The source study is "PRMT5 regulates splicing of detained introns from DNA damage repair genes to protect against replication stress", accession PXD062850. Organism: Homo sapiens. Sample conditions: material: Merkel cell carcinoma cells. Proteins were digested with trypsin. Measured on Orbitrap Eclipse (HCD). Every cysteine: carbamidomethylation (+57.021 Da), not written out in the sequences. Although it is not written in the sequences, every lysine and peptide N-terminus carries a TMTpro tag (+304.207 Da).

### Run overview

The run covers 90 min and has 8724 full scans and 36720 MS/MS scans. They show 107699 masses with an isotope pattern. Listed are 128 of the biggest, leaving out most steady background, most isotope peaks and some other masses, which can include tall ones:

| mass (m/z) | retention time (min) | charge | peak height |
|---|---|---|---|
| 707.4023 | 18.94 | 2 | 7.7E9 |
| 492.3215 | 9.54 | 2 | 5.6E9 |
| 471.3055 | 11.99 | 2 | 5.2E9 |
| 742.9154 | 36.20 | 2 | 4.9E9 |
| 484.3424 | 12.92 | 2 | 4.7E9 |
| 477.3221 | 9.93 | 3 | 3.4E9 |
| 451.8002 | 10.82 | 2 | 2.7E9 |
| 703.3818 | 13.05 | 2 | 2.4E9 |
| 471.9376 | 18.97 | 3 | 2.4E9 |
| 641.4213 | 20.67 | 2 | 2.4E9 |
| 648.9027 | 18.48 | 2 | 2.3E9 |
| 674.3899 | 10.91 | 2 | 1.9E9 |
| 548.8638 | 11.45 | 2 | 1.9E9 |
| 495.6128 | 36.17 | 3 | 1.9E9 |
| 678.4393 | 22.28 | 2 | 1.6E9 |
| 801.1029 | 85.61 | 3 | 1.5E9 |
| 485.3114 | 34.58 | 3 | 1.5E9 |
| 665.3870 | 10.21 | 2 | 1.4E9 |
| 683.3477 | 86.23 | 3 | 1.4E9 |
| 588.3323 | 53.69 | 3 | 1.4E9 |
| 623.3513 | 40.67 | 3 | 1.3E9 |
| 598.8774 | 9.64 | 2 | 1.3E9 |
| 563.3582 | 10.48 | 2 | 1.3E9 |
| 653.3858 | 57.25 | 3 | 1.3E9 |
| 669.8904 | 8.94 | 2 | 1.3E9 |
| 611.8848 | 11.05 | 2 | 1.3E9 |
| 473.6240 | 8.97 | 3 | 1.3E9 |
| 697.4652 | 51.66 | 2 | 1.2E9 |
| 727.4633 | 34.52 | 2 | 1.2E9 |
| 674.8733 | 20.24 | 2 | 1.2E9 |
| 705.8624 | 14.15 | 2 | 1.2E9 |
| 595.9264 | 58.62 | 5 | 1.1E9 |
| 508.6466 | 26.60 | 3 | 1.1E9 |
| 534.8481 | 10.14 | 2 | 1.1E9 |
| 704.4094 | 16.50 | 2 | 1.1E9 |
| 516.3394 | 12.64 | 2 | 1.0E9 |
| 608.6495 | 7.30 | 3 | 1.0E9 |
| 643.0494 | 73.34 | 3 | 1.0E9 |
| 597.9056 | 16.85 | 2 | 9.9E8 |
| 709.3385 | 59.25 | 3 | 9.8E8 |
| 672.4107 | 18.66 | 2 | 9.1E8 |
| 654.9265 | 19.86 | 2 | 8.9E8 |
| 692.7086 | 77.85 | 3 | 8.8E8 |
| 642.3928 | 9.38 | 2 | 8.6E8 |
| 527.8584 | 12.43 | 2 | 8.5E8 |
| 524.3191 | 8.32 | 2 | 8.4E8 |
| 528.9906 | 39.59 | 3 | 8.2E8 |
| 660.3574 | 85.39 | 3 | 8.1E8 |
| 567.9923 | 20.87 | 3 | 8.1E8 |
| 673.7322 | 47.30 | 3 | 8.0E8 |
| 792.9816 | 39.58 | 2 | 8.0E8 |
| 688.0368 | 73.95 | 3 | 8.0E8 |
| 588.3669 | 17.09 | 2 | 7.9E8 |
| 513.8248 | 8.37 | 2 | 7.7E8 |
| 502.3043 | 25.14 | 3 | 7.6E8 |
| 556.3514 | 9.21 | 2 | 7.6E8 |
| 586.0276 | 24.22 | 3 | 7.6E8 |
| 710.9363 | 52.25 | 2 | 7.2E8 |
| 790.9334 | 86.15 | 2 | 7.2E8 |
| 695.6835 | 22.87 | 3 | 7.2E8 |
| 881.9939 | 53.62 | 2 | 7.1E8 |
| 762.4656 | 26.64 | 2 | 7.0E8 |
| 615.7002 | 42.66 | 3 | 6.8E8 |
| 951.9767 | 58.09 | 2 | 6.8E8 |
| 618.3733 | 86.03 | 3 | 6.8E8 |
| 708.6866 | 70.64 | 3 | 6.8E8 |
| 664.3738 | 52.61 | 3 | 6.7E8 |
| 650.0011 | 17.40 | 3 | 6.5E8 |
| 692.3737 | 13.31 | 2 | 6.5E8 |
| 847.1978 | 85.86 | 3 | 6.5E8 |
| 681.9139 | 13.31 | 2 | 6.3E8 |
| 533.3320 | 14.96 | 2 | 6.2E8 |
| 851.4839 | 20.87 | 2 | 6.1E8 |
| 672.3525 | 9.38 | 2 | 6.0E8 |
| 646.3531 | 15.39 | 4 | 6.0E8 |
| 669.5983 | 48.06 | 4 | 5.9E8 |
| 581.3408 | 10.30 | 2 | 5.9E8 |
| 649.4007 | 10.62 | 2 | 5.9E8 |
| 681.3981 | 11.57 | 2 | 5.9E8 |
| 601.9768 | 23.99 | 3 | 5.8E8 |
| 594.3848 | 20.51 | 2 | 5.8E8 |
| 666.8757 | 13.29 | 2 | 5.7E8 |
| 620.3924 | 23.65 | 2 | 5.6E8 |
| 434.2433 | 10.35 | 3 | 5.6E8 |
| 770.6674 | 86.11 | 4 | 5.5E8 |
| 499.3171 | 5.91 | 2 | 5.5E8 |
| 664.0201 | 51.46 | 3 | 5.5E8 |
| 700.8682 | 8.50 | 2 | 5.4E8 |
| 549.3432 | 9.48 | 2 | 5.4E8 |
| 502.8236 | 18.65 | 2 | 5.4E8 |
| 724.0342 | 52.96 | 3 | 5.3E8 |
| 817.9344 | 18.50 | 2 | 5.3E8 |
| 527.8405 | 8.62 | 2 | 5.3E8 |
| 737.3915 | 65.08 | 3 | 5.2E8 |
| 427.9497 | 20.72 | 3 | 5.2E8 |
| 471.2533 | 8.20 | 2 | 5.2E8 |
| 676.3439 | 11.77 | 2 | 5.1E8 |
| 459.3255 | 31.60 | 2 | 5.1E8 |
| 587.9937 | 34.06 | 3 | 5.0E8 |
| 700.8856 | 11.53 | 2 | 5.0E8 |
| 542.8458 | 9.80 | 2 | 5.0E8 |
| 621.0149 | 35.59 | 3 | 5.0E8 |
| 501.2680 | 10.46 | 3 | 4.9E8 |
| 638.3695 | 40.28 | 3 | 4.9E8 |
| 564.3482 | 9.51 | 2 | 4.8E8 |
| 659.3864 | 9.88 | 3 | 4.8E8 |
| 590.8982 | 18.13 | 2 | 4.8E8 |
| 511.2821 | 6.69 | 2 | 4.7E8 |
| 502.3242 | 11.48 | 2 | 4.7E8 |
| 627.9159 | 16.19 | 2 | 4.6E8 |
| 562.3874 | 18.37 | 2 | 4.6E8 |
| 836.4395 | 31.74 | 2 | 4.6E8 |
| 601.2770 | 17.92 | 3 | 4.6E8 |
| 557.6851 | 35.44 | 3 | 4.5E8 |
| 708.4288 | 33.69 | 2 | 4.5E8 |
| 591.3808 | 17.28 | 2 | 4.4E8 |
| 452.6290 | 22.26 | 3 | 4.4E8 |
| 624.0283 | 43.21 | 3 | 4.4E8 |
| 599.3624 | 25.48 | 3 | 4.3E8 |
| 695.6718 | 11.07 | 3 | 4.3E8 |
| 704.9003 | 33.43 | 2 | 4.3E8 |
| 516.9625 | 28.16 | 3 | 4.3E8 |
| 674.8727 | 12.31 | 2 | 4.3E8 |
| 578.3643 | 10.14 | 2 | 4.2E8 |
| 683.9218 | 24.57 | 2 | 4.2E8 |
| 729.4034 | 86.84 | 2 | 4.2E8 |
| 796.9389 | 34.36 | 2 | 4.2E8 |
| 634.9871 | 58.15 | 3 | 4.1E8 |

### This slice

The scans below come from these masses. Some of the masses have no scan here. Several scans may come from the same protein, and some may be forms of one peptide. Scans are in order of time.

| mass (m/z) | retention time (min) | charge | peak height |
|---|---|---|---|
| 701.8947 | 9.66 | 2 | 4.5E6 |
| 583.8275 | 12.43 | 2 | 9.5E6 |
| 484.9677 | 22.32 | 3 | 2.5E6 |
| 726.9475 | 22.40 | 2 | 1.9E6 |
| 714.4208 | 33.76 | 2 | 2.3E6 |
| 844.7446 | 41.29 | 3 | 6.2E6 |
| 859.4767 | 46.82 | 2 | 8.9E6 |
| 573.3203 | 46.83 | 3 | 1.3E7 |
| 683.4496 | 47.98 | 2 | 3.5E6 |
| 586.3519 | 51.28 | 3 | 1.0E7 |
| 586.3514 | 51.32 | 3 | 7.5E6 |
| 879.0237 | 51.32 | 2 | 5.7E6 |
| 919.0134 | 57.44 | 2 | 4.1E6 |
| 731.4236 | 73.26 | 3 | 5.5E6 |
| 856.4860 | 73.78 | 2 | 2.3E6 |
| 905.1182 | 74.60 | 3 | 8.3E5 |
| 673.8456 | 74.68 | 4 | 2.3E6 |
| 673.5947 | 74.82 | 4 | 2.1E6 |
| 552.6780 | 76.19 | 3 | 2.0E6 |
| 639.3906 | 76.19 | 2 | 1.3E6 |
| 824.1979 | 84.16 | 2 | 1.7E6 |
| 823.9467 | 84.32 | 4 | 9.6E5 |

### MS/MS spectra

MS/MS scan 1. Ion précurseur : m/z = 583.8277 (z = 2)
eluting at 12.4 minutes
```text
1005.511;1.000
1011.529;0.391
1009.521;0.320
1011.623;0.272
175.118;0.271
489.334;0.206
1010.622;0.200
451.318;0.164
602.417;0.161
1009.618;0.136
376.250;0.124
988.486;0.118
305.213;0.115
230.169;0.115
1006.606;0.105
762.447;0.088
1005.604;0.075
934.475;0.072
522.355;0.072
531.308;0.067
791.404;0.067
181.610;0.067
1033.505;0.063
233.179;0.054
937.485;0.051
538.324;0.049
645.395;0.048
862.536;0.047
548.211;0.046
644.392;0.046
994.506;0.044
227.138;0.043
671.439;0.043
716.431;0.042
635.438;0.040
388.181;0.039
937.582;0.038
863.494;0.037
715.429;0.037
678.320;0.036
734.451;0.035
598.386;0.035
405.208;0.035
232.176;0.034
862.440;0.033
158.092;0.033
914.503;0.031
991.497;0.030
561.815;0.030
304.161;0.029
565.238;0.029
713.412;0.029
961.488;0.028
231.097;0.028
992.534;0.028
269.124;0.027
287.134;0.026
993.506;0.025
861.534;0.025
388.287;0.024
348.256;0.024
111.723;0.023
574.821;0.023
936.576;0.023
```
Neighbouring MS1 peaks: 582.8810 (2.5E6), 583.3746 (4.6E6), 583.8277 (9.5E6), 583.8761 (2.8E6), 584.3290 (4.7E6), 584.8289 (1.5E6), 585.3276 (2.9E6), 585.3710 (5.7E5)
Call: ALLCTER (99%)
Peak identities:
m/z 175.118: y1
m/z 304.161: y2
m/z 405.208: y3
m/z 565.238: y4
m/z 678.320: y5
m/z 791.404: y6
m/z 376.250: b1
m/z 489.334: b2
m/z 602.417: b3
m/z 762.447: b4
m/z 863.494: b5
m/z 992.534: b6
m/z 158.092: y1-NH3
m/z 287.134: y2-NH3
m/z 388.181: y3-NH3
m/z 548.211: y4-NH3
m/z 348.256: a1
m/z 734.451: a4
m/z 574.821: p-H2O(2+)
m/z 305.213: intact tag

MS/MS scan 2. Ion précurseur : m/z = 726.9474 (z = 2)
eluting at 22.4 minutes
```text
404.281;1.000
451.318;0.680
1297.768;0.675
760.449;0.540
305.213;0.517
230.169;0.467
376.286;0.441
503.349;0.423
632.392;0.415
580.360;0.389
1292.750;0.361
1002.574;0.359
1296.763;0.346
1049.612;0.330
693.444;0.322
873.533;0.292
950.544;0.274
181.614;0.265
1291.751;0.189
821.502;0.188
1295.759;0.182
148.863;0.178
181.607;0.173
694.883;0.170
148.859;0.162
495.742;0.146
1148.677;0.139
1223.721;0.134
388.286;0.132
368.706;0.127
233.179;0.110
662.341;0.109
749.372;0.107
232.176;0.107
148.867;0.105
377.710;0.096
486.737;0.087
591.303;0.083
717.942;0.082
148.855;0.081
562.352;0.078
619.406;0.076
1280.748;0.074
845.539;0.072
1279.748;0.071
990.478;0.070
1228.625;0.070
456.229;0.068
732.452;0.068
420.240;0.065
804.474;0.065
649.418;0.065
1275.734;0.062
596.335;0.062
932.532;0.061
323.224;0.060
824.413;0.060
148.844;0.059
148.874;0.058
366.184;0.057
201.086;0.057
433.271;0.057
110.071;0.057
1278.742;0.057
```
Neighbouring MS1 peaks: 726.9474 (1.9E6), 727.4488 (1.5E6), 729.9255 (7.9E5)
Call: VVEQLEK (99%)
Peak identities:
m/z 451.318: y1
m/z 580.360: y2
m/z 693.444: y3
m/z 821.502: y4
m/z 950.544: y5
m/z 1049.612: y6
m/z 404.281: b1
m/z 503.349: b2
m/z 632.392: b3
m/z 760.449: b4
m/z 873.533: b5
m/z 1002.574: b6
m/z 562.352: y2-H2O
m/z 804.474: y4-NH3
m/z 932.532: y5-H2O
m/z 376.286: a1
m/z 732.452: a4
m/z 845.539: a5
m/z 717.942: p-H2O(2+)
m/z 305.213: intact tag

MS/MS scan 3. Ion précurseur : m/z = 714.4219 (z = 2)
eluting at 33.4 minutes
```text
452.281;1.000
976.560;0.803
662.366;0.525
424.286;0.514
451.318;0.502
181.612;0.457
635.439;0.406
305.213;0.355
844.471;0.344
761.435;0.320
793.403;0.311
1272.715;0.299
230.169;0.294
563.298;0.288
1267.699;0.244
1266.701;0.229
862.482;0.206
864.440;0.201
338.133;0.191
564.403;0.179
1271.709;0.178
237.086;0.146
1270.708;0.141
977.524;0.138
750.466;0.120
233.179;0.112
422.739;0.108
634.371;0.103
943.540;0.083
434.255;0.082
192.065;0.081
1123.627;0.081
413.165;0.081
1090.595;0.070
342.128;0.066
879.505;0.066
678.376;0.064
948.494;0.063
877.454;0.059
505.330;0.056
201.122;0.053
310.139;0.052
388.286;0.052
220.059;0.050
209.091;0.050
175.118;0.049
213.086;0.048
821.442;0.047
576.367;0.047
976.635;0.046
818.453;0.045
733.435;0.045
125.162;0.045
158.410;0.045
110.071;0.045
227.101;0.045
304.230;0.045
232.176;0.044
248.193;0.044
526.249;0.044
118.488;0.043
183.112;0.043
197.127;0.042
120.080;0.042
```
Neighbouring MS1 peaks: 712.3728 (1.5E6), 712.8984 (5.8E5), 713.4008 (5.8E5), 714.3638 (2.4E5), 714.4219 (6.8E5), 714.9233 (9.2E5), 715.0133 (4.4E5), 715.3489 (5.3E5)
Call: FPEDALK (99%)
Peak identities:
m/z 451.318: y1
m/z 564.403: y2
m/z 635.439: y3
m/z 750.466: y4
m/z 879.505: y5
m/z 976.560: y6
m/z 452.281: b1
m/z 678.376: b3
m/z 793.403: b4
m/z 864.440: b5
m/z 977.524: b6
m/z 733.435: y4-NH3
m/z 862.482: y5-NH3
m/z 424.286: a1
m/z 209.091: PE-H2O internal
m/z 227.101: PE internal
m/z 342.128: PED internal
m/z 413.165: PEDA internal
m/z 526.249: PEDAL internal
m/z 120.080: imm(F)
m/z 305.213: intact tag

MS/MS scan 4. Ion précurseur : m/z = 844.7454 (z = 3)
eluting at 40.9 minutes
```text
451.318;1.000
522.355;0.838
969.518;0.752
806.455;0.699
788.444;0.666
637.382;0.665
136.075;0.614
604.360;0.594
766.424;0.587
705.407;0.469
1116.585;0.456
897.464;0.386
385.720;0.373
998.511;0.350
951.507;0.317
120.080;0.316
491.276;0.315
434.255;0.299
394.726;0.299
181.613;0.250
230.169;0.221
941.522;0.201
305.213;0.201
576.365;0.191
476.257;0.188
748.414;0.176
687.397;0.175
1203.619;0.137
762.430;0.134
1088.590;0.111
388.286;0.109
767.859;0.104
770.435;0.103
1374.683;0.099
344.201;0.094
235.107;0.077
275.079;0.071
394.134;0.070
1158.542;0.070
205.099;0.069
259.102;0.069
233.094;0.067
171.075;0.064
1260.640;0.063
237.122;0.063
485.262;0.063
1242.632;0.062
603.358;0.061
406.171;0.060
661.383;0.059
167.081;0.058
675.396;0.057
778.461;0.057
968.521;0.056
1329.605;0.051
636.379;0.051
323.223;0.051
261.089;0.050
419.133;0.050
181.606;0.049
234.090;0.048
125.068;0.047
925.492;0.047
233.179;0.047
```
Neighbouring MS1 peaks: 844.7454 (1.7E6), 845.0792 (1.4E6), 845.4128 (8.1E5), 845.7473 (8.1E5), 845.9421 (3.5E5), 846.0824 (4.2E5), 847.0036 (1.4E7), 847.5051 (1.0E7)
Call: EGITTYFSGNCTMEDAK (99%)
Peak identities:
m/z 451.318: y1
m/z 522.355: y2
m/z 637.382: y3
m/z 766.424: y4
m/z 897.464: y5
m/z 998.511: y6
m/z 1158.542: y7
m/z 1329.605: y9
m/z 434.255: b1
m/z 491.276: b2
m/z 604.360: b3
m/z 705.407: b4
m/z 806.455: b5
m/z 969.518: b6
m/z 1116.585: b7
m/z 1203.619: b8
m/z 1260.640: b9
m/z 1374.683: b10
m/z 748.414: y4-H2O
m/z 687.397: b4-H2O
m/z 788.444: b5-H2O
m/z 951.507: b6-H2O
m/z 1242.632: b9-H2O
m/z 576.365: a3
m/z 778.461: a5
m/z 941.522: a6
m/z 1088.590: a7
m/z 205.099: TM-CO internal
m/z 233.094: TM internal
m/z 235.107: FS internal
m/z 259.102: SGN internal
m/z 261.089: ME internal
m/z 275.079: NC internal
m/z 406.171: FSGN internal
m/z 419.133: SGNC internal
m/z 120.080: imm(F)
m/z 136.075: imm(Y)
m/z 305.213: intact tag

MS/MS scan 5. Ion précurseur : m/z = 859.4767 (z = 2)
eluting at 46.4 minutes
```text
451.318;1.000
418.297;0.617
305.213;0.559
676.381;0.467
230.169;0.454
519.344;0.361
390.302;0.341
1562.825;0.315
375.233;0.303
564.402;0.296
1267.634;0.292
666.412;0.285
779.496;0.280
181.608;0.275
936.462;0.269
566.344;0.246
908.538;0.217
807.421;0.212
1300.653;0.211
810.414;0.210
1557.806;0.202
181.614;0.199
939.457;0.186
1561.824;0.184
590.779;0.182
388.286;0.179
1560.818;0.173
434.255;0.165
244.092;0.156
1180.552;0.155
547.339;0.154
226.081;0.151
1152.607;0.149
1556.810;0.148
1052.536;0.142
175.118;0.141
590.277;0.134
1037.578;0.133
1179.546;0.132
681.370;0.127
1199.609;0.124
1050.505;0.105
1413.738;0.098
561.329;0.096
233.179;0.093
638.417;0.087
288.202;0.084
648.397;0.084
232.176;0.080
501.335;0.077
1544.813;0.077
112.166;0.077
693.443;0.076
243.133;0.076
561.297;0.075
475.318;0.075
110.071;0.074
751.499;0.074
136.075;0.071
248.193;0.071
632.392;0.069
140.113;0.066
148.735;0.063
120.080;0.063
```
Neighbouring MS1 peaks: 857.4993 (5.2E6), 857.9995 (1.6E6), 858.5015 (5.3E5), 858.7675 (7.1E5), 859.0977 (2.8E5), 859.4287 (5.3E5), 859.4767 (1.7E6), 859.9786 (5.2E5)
Call: LTFLEEDDK (99%)
Peak identities:
m/z 451.318: y1
m/z 566.344: y2
m/z 681.370: y3
m/z 810.414: y4
m/z 939.457: y5
m/z 1052.536: y6
m/z 1199.609: y7
m/z 1300.653: y8
m/z 418.297: b1
m/z 519.344: b2
m/z 666.412: b3
m/z 779.496: b4
m/z 908.538: b5
m/z 1037.578: b6
m/z 1152.607: b7
m/z 1267.634: b8
m/z 501.335: b2-H2O
m/z 648.397: b3-H2O
m/z 390.302: a1
m/z 638.417: a3
m/z 751.499: a4
m/z 243.133: LE internal
m/z 120.080: imm(F)
m/z 305.213: intact tag

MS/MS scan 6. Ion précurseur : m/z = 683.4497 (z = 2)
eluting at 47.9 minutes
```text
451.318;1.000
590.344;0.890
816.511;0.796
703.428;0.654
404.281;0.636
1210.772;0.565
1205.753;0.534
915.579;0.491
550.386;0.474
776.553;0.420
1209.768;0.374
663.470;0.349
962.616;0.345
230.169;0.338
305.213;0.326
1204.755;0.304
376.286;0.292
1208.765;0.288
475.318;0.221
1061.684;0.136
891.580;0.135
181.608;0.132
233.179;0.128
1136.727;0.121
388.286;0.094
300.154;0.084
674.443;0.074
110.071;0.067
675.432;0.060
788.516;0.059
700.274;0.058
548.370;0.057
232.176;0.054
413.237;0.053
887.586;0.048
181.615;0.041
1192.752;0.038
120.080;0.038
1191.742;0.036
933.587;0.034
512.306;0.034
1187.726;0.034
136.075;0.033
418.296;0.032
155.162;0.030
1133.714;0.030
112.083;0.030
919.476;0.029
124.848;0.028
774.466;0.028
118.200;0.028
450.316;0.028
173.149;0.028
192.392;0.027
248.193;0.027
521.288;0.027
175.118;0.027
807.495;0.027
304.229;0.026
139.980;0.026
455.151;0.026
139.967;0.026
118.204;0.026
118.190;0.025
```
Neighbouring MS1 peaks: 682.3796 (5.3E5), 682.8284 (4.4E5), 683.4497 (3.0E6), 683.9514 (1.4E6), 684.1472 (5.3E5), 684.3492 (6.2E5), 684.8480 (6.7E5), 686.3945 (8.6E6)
Call: VADLLVK (99%)
Peak identities:
m/z 451.318: y1
m/z 550.386: y2
m/z 663.470: y3
m/z 776.553: y4
m/z 891.580: y5
m/z 962.616: y6
m/z 404.281: b1
m/z 475.318: b2
m/z 590.344: b3
m/z 703.428: b4
m/z 816.511: b5
m/z 915.579: b6
m/z 376.286: a1
m/z 675.432: a4
m/z 788.516: a5
m/z 887.586: a6
m/z 674.443: p-H2O(2+)
m/z 300.154: ADL internal
m/z 413.237: ADLL internal
m/z 305.213: intact tag

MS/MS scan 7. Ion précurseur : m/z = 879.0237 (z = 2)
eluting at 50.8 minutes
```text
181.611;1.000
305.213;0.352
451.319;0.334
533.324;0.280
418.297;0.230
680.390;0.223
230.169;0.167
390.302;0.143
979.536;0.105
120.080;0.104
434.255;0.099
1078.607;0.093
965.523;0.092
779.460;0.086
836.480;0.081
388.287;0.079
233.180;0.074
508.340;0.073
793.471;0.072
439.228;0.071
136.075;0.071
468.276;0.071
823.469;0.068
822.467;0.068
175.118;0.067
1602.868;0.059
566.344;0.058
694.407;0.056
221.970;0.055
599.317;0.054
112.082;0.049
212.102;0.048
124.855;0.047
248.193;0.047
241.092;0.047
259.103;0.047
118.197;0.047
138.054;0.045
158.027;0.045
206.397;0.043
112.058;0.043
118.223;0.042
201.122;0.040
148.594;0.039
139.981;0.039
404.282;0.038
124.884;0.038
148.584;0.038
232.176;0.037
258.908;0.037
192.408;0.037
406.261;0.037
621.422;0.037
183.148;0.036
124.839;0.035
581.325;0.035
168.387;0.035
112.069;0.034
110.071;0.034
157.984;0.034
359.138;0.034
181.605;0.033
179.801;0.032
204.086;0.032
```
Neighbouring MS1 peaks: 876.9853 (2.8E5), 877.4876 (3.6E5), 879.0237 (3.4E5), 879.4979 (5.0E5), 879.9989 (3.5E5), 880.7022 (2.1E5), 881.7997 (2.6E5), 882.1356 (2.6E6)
Call: EFLQINSLGK (90%)
Peak identities:
m/z 451.319: y1
m/z 508.340: y2
m/z 621.422: y3
m/z 434.255: b1
m/z 581.325: b2
m/z 694.407: b3
m/z 822.467: b4
m/z 406.261: a1
m/z 120.080: imm(F)
m/z 305.213: intact tag
m/z 823.469: b4 13C
Further peaks fit a co-eluting peptide: IDFVGELNDK/2 at m/z 879.50, with b2 533.324, y2 566.344, b3 680.390, b4 779.460, y4 793.471, b5 836.480, b6 965.523, y6 979.536, b7 1078.607

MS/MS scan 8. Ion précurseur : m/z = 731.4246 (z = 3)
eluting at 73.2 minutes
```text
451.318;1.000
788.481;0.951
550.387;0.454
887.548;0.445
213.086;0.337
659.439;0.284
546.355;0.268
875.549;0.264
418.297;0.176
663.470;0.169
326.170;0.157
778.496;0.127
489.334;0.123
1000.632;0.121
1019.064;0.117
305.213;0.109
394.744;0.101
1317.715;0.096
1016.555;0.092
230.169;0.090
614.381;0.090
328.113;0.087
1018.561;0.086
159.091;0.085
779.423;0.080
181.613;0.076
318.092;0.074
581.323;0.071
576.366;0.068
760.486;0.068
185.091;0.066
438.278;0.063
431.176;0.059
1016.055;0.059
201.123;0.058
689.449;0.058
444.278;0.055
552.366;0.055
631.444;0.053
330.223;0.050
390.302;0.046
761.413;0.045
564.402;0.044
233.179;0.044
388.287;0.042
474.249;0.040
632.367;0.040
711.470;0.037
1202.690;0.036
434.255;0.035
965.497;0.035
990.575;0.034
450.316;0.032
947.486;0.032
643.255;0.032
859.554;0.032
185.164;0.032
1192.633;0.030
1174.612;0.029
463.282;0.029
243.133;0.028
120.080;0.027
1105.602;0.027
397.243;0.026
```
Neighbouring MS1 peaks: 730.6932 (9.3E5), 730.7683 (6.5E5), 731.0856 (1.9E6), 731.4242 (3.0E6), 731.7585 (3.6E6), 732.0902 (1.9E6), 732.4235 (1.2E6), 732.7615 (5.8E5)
Call: LAGLEVLSDDPDLVK (99%)
Peak identities:
m/z 451.318: y1
m/z 550.387: y2
m/z 663.470: y3
m/z 778.496: y4
m/z 875.549: y5
m/z 438.278: y5(2+)
m/z 990.575: y6
m/z 1105.602: y7
m/z 1192.633: y8
m/z 418.297: b1
m/z 489.334: b2
m/z 546.355: b3
m/z 659.439: b4
m/z 788.481: b5
m/z 887.548: b6
m/z 1000.632: b7
m/z 1202.690: b9
m/z 1317.715: b10
m/z 760.486: y4-H2O
m/z 1174.612: y8-H2O
m/z 390.302: a1
m/z 631.444: a4
m/z 859.554: a6
m/z 185.091: DP-CO internal
m/z 201.123: LS internal
m/z 213.086: DP internal
m/z 243.133: LE internal
m/z 318.092: SDD internal
m/z 326.170: PDL internal
m/z 328.113: DDP internal
m/z 431.176: LSDD internal
m/z 305.213: intact tag

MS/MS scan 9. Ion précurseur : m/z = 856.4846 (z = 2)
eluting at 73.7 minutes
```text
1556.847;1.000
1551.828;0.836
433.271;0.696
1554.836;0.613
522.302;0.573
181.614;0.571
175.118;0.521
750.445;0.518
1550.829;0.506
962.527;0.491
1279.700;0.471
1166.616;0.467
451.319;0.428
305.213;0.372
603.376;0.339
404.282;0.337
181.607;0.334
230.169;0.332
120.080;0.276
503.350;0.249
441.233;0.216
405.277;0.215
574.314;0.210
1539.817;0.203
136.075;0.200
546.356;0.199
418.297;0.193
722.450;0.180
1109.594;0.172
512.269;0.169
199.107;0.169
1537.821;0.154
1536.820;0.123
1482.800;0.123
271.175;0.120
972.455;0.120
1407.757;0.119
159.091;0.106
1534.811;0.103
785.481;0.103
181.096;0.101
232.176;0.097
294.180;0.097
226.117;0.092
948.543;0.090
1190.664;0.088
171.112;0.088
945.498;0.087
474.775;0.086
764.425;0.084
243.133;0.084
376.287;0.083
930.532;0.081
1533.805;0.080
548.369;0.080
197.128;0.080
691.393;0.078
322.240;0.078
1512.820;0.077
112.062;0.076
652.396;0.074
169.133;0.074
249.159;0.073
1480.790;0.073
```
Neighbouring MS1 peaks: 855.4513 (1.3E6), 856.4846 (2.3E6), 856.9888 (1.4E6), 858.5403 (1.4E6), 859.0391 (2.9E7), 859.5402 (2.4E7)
Call: QLGFPTLEAYLR (99%)
Peak identities:
m/z 175.118: y1
m/z 522.302: y4
m/z 764.425: y6
m/z 962.527: y8
m/z 1109.594: y9
m/z 1166.616: y10
m/z 1279.700: y11
m/z 433.271: b1
m/z 546.356: b2
m/z 603.376: b3
m/z 750.445: b4
m/z 948.543: b6
m/z 1190.664: b8
m/z 271.175: y2-NH3
m/z 945.498: y8-NH3
m/z 930.532: b6-H2O
m/z 405.277: a1
m/z 722.450: a4
m/z 441.233: PTLE internal
m/z 512.269: PTLEA internal
m/z 120.080: imm(F)
m/z 136.075: imm(Y)
m/z 305.213: intact tag

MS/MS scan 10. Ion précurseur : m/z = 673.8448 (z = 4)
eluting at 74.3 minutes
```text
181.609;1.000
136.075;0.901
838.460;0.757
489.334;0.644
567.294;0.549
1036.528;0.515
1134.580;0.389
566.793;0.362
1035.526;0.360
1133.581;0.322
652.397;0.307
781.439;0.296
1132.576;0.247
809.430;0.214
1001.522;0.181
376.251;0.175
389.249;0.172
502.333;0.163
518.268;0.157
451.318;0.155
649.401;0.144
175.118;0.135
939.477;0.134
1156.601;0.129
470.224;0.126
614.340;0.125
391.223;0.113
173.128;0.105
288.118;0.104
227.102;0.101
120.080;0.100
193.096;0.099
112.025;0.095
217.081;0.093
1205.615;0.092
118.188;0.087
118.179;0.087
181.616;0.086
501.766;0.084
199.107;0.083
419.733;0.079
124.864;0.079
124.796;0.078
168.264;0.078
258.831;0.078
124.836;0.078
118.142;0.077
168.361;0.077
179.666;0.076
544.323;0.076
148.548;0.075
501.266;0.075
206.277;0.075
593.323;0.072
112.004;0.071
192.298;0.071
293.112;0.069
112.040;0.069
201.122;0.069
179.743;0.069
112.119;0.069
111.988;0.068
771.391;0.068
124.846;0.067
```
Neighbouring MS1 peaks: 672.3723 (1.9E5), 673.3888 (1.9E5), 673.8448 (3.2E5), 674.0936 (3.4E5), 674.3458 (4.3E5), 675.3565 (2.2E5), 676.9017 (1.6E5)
Call: ALYEGYATVTDAPPECFLTLR with an M+1 precursor (99%)
Peak identities:
m/z 175.118: y1
m/z 389.249: y3
m/z 502.333: y4
m/z 649.401: y5
m/z 809.430: y6
m/z 1035.526: y8
m/z 518.268: y8(2+)
m/z 1132.576: y9
m/z 566.793: y9(2+)
m/z 376.251: b1
m/z 489.334: b2
m/z 652.397: b3
m/z 781.439: b4
m/z 838.460: b5
m/z 1001.522: b6
m/z 173.128: TV-CO internal
m/z 199.107: PE-CO internal
m/z 201.122: TV internal
m/z 217.081: TD internal
m/z 227.102: PE internal
m/z 288.118: TDA internal
m/z 293.112: YE internal
m/z 120.080: imm(F)
m/z 136.075: imm(Y)
m/z 567.294: y9(2+) 13C
m/z 1036.528: y8 13C
m/z 1133.581: y9 13C
m/z 1134.580: y9 13C2

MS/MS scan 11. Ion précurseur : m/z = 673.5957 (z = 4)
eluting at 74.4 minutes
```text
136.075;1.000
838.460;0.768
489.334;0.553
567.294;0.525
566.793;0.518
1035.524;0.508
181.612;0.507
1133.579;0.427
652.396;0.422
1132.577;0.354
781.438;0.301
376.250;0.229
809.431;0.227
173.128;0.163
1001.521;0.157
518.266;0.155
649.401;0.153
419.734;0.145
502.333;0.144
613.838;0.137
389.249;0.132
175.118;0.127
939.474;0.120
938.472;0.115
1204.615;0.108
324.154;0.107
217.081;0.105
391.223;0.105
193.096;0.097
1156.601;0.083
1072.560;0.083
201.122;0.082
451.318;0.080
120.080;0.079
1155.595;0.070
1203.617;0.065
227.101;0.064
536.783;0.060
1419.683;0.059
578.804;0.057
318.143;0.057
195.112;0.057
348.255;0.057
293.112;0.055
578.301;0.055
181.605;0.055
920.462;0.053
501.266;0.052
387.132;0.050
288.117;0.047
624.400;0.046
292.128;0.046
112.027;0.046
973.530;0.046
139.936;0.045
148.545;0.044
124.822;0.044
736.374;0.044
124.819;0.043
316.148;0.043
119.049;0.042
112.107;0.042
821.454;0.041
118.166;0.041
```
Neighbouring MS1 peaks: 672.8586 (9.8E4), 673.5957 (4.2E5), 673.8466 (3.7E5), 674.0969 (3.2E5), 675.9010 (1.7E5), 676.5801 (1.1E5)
Call: ALYEGYATVTDAPPECFLTLR (99%)
Peak identities:
m/z 175.118: y1
m/z 389.249: y3
m/z 502.333: y4
m/z 649.401: y5
m/z 809.431: y6
m/z 938.472: y7
m/z 1035.524: y8
m/z 518.266: y8(2+)
m/z 1132.577: y9
m/z 566.793: y9(2+)
m/z 1203.617: y10
m/z 1419.683: y12
m/z 376.250: b1
m/z 489.334: b2
m/z 652.396: b3
m/z 781.438: b4
m/z 838.460: b5
m/z 1001.521: b6
m/z 1072.560: b7
m/z 920.462: y7-H2O
m/z 1155.595: b8-H2O
m/z 348.255: a1
m/z 624.400: a3
m/z 973.530: a6
m/z 173.128: TV-CO internal
m/z 195.112: PP internal
m/z 201.122: TV internal
m/z 217.081: TD internal
m/z 227.101: PE internal
m/z 288.117: TDA internal
m/z 292.128: GYA internal
m/z 293.112: YE internal
m/z 316.148: VTD internal
m/z 324.154: PPE internal
m/z 387.132: PEC internal
m/z 120.080: imm(F)
m/z 136.075: imm(Y)
m/z 567.294: y9(2+) 13C
m/z 939.474: y7 13C
m/z 1133.579: y9 13C
m/z 1156.601: b8-H2O 13C

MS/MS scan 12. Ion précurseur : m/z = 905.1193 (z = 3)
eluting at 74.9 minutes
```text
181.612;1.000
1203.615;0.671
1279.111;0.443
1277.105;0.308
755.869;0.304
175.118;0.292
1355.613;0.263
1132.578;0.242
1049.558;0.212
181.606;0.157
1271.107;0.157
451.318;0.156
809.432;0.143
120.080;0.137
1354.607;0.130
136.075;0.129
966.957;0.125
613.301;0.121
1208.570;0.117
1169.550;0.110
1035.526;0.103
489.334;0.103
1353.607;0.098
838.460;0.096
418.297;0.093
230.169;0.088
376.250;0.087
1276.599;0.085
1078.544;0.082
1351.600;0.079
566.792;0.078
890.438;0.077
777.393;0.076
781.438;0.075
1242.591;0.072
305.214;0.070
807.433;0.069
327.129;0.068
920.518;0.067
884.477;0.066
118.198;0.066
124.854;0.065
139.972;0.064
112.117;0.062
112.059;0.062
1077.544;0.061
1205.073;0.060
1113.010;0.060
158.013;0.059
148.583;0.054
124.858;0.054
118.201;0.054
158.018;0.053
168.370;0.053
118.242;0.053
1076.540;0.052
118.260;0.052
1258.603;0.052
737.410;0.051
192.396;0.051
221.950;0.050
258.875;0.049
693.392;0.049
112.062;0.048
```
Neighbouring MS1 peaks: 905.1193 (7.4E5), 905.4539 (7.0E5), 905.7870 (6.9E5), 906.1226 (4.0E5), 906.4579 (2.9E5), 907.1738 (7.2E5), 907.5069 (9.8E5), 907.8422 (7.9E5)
Call: ALYEGYATVTDAPPECFLTLR with a sodium ion in place of a proton (+21.982 Da); the site is not settled (40%)
Peak identities:
m/z 175.118: y1
m/z 809.432: y6
m/z 1035.526: y8
m/z 1132.578: y9
m/z 566.792: y9(2+)
m/z 1203.615: y10
m/z 966.957: y17(2+)
m/z 1113.010: y19(2+)
m/z 1169.550: y20(2+)
m/z 376.250: b1
m/z 489.334: b2
m/z 781.438: b4
m/z 838.460: b5
m/z 120.080: imm(F)
m/z 136.075: imm(Y)
m/z 305.214: intact tag

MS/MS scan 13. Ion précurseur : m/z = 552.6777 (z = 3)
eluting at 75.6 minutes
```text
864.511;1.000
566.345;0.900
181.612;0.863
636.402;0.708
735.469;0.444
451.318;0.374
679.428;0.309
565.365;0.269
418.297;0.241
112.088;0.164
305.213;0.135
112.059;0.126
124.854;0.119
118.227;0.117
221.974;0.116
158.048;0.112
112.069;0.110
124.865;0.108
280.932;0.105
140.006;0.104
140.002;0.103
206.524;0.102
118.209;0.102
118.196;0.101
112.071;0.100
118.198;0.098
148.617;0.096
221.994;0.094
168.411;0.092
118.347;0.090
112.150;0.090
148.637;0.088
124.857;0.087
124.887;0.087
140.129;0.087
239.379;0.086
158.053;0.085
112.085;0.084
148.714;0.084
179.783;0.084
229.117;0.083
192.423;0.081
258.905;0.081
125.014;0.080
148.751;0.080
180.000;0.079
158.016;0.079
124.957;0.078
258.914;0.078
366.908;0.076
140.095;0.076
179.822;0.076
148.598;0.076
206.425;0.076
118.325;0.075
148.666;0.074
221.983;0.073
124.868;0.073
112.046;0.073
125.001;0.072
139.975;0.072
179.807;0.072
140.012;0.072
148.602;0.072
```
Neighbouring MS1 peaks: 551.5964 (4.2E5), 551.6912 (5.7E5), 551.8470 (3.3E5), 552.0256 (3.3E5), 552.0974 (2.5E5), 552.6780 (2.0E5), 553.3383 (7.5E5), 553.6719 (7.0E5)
Call: IFAVEILDK (99%)
Peak identities:
m/z 451.318: y1
m/z 566.345: y2
m/z 679.428: y3
m/z 418.297: b1
m/z 565.365: b2
m/z 636.402: b3
m/z 735.469: b4
m/z 864.511: b5
m/z 229.117: VE internal
m/z 305.213: intact tag

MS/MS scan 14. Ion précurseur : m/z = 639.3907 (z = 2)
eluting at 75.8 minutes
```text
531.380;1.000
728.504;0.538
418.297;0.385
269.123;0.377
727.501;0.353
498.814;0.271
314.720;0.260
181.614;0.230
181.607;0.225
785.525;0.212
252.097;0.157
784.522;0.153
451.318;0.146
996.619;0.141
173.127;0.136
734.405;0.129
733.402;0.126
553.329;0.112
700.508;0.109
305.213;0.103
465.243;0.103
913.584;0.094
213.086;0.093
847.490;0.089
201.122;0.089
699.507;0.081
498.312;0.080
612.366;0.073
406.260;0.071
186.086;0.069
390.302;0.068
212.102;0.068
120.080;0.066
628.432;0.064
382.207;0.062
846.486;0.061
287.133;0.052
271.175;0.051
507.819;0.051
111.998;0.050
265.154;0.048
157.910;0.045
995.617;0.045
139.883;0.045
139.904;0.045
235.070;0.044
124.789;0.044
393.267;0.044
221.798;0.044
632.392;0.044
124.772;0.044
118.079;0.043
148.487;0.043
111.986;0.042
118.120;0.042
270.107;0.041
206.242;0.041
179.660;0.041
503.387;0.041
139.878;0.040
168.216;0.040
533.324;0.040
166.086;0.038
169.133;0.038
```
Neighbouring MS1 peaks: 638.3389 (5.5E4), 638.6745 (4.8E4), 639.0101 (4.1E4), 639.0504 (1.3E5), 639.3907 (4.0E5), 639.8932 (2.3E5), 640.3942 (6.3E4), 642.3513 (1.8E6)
Call: LLPVGQTVF (99%)
Peak identities:
m/z 166.086: y1
m/z 265.154: y2
m/z 418.297: b1
m/z 531.380: b2
m/z 628.432: b3
m/z 727.501: b4
m/z 784.522: b5
m/z 995.617: b7-H2O
m/z 390.302: a1
m/z 503.387: a2
m/z 699.507: a4
m/z 269.123: GQT-H2O internal
m/z 287.133: GQT internal
m/z 382.207: PVGQ internal
m/z 120.080: imm(F)
m/z 305.213: intact tag

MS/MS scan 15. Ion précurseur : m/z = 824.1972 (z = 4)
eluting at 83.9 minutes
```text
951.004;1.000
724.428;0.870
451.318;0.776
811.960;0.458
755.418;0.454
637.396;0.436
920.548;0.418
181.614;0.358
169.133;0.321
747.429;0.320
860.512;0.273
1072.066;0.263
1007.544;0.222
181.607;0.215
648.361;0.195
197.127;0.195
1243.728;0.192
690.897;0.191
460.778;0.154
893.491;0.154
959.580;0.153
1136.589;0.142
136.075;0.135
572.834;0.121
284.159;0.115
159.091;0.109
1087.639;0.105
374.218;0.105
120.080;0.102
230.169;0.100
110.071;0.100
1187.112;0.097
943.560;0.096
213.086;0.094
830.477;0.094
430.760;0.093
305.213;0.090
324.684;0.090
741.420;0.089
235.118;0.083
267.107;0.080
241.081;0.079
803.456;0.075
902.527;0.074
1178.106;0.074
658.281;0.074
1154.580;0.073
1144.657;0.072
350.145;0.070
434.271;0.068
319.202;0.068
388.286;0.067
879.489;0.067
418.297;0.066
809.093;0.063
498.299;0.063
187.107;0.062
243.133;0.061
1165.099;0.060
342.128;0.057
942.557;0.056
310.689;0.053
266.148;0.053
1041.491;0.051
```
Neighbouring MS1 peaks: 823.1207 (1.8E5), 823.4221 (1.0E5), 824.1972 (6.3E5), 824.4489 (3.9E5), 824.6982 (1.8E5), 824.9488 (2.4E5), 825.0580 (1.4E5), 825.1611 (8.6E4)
Call: SQQVIVQGVHELYDLEETPVSWK with an M+1 precursor (99%)
Peak identities:
m/z 451.318: y1
m/z 637.396: y2
m/z 319.202: y2(2+)
m/z 724.428: y3
m/z 920.548: y5
m/z 460.778: y5(2+)
m/z 648.361: b3
m/z 747.429: b4
m/z 860.512: b5
m/z 959.580: b6
m/z 1087.639: b7
m/z 1144.657: b8
m/z 1243.728: b9
m/z 690.897: b10(2+)
m/z 755.418: b11(2+)
m/z 811.960: b12(2+)
m/z 893.491: b13(2+)
m/z 951.004: b14(2+)
m/z 1007.544: b15(2+)
m/z 1072.066: b16(2+)
m/z 1136.589: b17(2+)
m/z 1187.112: b18(2+)
m/z 310.689: y2-NH3(2+)
m/z 942.557: b6-NH3
m/z 1178.106: b18-H2O(2+)
m/z 169.133: PV-CO internal
m/z 187.107: VS internal
m/z 197.127: PV internal
m/z 243.133: EL internal
m/z 266.148: PVS-H2O internal
m/z 267.107: HE internal
m/z 284.159: PVS internal
m/z 110.071: imm(H)
m/z 136.075: imm(Y)
m/z 159.091: imm(W)
m/z 305.213: intact tag
m/z 943.560: b6-NH3 13C

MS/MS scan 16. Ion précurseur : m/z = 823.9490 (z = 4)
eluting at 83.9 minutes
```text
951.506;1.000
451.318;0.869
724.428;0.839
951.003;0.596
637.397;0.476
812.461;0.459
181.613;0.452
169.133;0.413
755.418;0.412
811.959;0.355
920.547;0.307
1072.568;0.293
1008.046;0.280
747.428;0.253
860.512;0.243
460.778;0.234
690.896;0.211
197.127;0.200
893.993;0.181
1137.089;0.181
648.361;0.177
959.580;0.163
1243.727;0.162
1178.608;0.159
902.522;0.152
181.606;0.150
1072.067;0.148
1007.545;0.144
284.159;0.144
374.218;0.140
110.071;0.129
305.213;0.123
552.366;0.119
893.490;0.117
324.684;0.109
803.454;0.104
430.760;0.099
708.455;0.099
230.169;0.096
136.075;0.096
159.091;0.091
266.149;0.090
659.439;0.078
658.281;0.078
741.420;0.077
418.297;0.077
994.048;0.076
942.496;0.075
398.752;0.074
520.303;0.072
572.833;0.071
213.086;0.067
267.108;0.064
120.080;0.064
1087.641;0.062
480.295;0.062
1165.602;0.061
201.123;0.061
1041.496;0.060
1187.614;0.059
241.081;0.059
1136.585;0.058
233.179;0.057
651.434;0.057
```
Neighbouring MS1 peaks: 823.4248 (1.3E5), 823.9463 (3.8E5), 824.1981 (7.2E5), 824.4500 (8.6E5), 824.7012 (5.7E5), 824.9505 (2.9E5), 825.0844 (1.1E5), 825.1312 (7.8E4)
Call: SQQVIVQGVHELYDLEETPVSWK (99%)
Peak identities:
m/z 451.318: y1
m/z 637.397: y2
m/z 724.428: y3
m/z 920.547: y5
m/z 460.778: y5(2+)
m/z 520.303: b2
m/z 648.361: b3
m/z 747.428: b4
m/z 860.512: b5
m/z 959.580: b6
m/z 1087.641: b7
m/z 1243.727: b9
m/z 690.896: b10(2+)
m/z 755.418: b11(2+)
m/z 811.959: b12(2+)
m/z 893.490: b13(2+)
m/z 951.003: b14(2+)
m/z 1007.545: b15(2+)
m/z 1072.067: b16(2+)
m/z 1136.585: b17(2+)
m/z 942.496: b14-NH3(2+)
m/z 1178.608: b18-NH3(2+)
m/z 169.133: PV-CO internal
m/z 197.127: PV internal
m/z 266.149: PVS-H2O internal
m/z 267.108: HE internal
m/z 284.159: PVS internal
m/z 110.071: imm(H)
m/z 136.075: imm(Y)
m/z 159.091: imm(W)
m/z 305.213: intact tag
m/z 812.461: b12(2+) 13C
m/z 893.993: b13(2+) 13C
m/z 951.506: b14(2+) 13C
m/z 1008.046: b15(2+) 13C
m/z 1072.568: b16(2+) 13C

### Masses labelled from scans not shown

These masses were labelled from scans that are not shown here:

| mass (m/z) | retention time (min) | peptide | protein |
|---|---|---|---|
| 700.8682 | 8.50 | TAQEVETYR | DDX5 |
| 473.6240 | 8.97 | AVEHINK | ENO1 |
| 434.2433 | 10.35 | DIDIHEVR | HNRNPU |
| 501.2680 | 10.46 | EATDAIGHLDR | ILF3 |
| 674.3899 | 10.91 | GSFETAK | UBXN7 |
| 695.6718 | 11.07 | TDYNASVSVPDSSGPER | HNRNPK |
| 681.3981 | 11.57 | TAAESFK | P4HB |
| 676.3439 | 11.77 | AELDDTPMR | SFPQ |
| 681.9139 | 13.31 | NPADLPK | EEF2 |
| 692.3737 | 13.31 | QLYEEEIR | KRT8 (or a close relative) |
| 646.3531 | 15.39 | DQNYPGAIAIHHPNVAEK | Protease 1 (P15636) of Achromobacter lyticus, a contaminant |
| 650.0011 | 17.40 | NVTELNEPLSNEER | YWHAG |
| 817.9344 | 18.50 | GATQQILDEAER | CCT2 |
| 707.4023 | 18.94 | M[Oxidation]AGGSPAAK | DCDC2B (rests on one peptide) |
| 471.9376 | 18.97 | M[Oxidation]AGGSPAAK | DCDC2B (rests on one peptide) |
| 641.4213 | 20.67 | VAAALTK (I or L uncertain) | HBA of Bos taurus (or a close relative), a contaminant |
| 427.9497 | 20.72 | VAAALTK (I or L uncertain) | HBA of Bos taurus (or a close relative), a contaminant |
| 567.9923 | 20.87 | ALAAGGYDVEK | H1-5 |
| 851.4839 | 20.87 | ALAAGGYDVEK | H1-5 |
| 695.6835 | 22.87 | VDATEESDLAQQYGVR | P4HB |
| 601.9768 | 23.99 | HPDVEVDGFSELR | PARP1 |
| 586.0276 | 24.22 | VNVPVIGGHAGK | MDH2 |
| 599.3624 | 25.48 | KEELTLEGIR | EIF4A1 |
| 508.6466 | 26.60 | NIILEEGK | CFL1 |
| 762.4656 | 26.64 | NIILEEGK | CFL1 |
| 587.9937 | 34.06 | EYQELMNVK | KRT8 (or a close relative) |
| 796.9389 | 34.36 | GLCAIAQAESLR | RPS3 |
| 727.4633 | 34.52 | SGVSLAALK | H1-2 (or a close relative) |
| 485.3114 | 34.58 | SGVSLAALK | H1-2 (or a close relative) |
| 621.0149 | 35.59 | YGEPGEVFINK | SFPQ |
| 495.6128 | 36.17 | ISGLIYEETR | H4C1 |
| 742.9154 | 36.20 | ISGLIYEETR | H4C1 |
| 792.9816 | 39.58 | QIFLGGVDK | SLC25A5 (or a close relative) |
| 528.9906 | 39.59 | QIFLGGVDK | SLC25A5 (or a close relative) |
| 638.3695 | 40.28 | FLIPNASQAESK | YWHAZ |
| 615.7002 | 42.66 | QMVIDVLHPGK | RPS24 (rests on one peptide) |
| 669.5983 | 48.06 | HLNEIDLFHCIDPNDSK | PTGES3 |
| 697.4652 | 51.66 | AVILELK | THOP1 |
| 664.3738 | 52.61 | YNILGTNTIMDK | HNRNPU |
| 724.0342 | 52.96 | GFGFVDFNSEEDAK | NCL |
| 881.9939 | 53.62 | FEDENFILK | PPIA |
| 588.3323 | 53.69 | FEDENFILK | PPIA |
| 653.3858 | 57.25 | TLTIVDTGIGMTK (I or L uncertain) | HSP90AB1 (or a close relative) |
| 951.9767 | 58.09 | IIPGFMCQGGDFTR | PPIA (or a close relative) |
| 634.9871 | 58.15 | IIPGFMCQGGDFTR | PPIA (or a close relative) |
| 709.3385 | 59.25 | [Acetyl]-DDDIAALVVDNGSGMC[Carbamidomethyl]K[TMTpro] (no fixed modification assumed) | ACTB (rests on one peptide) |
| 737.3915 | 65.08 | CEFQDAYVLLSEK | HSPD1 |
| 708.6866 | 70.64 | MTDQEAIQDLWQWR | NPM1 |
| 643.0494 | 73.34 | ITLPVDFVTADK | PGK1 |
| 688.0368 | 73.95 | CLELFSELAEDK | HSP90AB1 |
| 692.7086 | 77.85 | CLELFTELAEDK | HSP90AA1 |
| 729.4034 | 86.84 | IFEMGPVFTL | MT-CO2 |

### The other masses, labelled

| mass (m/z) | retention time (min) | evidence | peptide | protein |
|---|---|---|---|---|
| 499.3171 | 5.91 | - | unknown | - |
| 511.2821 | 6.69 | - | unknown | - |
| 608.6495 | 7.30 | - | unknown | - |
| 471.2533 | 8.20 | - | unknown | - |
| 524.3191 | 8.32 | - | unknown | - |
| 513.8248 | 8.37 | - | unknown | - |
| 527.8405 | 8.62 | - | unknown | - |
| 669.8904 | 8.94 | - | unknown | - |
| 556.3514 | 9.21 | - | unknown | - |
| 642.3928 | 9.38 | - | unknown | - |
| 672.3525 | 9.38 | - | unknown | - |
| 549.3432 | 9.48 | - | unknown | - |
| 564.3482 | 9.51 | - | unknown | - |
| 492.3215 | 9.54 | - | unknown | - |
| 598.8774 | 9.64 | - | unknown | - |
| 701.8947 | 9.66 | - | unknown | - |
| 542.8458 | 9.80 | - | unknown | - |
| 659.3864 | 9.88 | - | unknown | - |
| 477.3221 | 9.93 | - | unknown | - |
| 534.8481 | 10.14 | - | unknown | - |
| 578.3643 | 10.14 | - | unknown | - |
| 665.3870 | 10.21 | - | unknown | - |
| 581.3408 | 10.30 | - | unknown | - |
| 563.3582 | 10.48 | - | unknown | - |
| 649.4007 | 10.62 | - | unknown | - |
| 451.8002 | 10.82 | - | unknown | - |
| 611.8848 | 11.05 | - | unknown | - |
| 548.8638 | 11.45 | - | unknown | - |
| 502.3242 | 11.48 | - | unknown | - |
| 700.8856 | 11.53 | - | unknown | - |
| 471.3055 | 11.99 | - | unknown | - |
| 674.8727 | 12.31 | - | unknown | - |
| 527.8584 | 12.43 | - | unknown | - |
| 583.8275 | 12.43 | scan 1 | ALLCTER | ACOT13 |
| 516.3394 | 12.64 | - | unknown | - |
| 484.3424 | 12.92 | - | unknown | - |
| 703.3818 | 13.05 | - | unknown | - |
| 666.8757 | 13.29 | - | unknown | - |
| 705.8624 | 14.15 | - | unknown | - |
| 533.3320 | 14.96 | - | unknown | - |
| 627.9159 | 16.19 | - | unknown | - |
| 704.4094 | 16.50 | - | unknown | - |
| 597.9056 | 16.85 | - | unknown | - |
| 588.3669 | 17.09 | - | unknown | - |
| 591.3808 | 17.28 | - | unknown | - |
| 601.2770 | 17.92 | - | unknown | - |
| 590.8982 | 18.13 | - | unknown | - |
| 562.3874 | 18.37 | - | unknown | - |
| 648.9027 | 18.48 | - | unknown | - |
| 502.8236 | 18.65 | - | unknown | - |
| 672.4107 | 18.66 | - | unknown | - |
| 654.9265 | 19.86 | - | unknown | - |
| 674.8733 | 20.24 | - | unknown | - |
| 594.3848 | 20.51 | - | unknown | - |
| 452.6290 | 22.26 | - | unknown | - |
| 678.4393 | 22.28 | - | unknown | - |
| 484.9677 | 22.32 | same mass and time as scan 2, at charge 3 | VVEQLEK | DPP3 |
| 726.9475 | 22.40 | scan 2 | VVEQLEK | DPP3 |
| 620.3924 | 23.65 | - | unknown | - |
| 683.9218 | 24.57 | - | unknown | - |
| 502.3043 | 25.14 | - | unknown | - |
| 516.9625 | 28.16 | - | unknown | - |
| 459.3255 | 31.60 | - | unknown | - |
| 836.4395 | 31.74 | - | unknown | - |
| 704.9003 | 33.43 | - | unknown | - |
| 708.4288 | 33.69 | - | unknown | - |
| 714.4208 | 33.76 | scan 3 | FPEDALK | TDRD7 |
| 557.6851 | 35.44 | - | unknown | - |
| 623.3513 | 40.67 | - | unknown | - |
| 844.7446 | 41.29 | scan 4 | EGITTYFSGNCTMEDAK | DPP3 |
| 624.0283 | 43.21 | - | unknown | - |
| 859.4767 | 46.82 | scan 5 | LTFLEEDDK | DPP3 |
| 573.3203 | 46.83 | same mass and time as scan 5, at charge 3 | LTFLEEDDK | DPP3 |
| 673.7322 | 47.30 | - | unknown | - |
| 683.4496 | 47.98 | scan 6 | VADLLVK | TDRD7 |
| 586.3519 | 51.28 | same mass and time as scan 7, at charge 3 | EFLQINSLGK | GSTT2B (or a close relative) |
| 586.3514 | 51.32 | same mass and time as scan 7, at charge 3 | EFLQINSLGK | GSTT2B (or a close relative) |
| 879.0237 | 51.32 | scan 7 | EFLQINSLGK | GSTT2B (or a close relative) |
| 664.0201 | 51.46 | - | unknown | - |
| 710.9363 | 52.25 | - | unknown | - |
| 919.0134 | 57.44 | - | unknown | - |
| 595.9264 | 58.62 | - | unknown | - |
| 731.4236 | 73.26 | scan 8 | LAGLEVLSDDPDLVK | TDRD7 |
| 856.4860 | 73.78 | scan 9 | QLGFPTLEAYLR | TDRD7 |
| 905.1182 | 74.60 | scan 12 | ALYEGYATVTDAPPECFLTLR + a sodium ion in place of a proton (+21.982 Da) (site open) (only a guess) | DPP3, if the peptide is right |
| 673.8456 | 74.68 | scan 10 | ALYEGYATVTDAPPECFLTLR with an M+1 precursor | DPP3 |
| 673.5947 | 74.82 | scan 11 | ALYEGYATVTDAPPECFLTLR | DPP3 |
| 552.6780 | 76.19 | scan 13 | IFAVEILDK | TDRD7 |
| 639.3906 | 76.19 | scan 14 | LLPVGQTVF | C3 of Bos taurus, a contaminant |
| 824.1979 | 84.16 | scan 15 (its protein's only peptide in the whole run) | SQQVIVQGVHELYDLEETPVSWK with an M+1 precursor | ZNG1E (or a close relative) (rests on one peptide) |
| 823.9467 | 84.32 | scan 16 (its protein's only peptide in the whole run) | SQQVIVQGVHELYDLEETPVSWK | ZNG1E (or a close relative) (rests on one peptide) |
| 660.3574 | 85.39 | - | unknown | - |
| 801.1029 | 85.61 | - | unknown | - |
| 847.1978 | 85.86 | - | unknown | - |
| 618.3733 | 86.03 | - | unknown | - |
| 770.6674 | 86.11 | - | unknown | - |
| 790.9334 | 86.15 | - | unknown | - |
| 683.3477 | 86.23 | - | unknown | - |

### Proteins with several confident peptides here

- Scans 2, 4, 5, 10 and 11: 4 peptides of Dipeptidyl peptidase 3 (DPP3, Q9NY33). These scans cover residues 166-182, 258-264, 424-432 and 639-659 of its 737 residues. Scan 12 may belong here too.
- Scans 3, 6, 8, 9 and 13: 5 peptides of Tudor domain-containing protein 7 (TDRD7, Q8NHU6). These scans cover residues 43-54, 345-351, 373-379, 579-593 and 603-611 of its 1098 residues.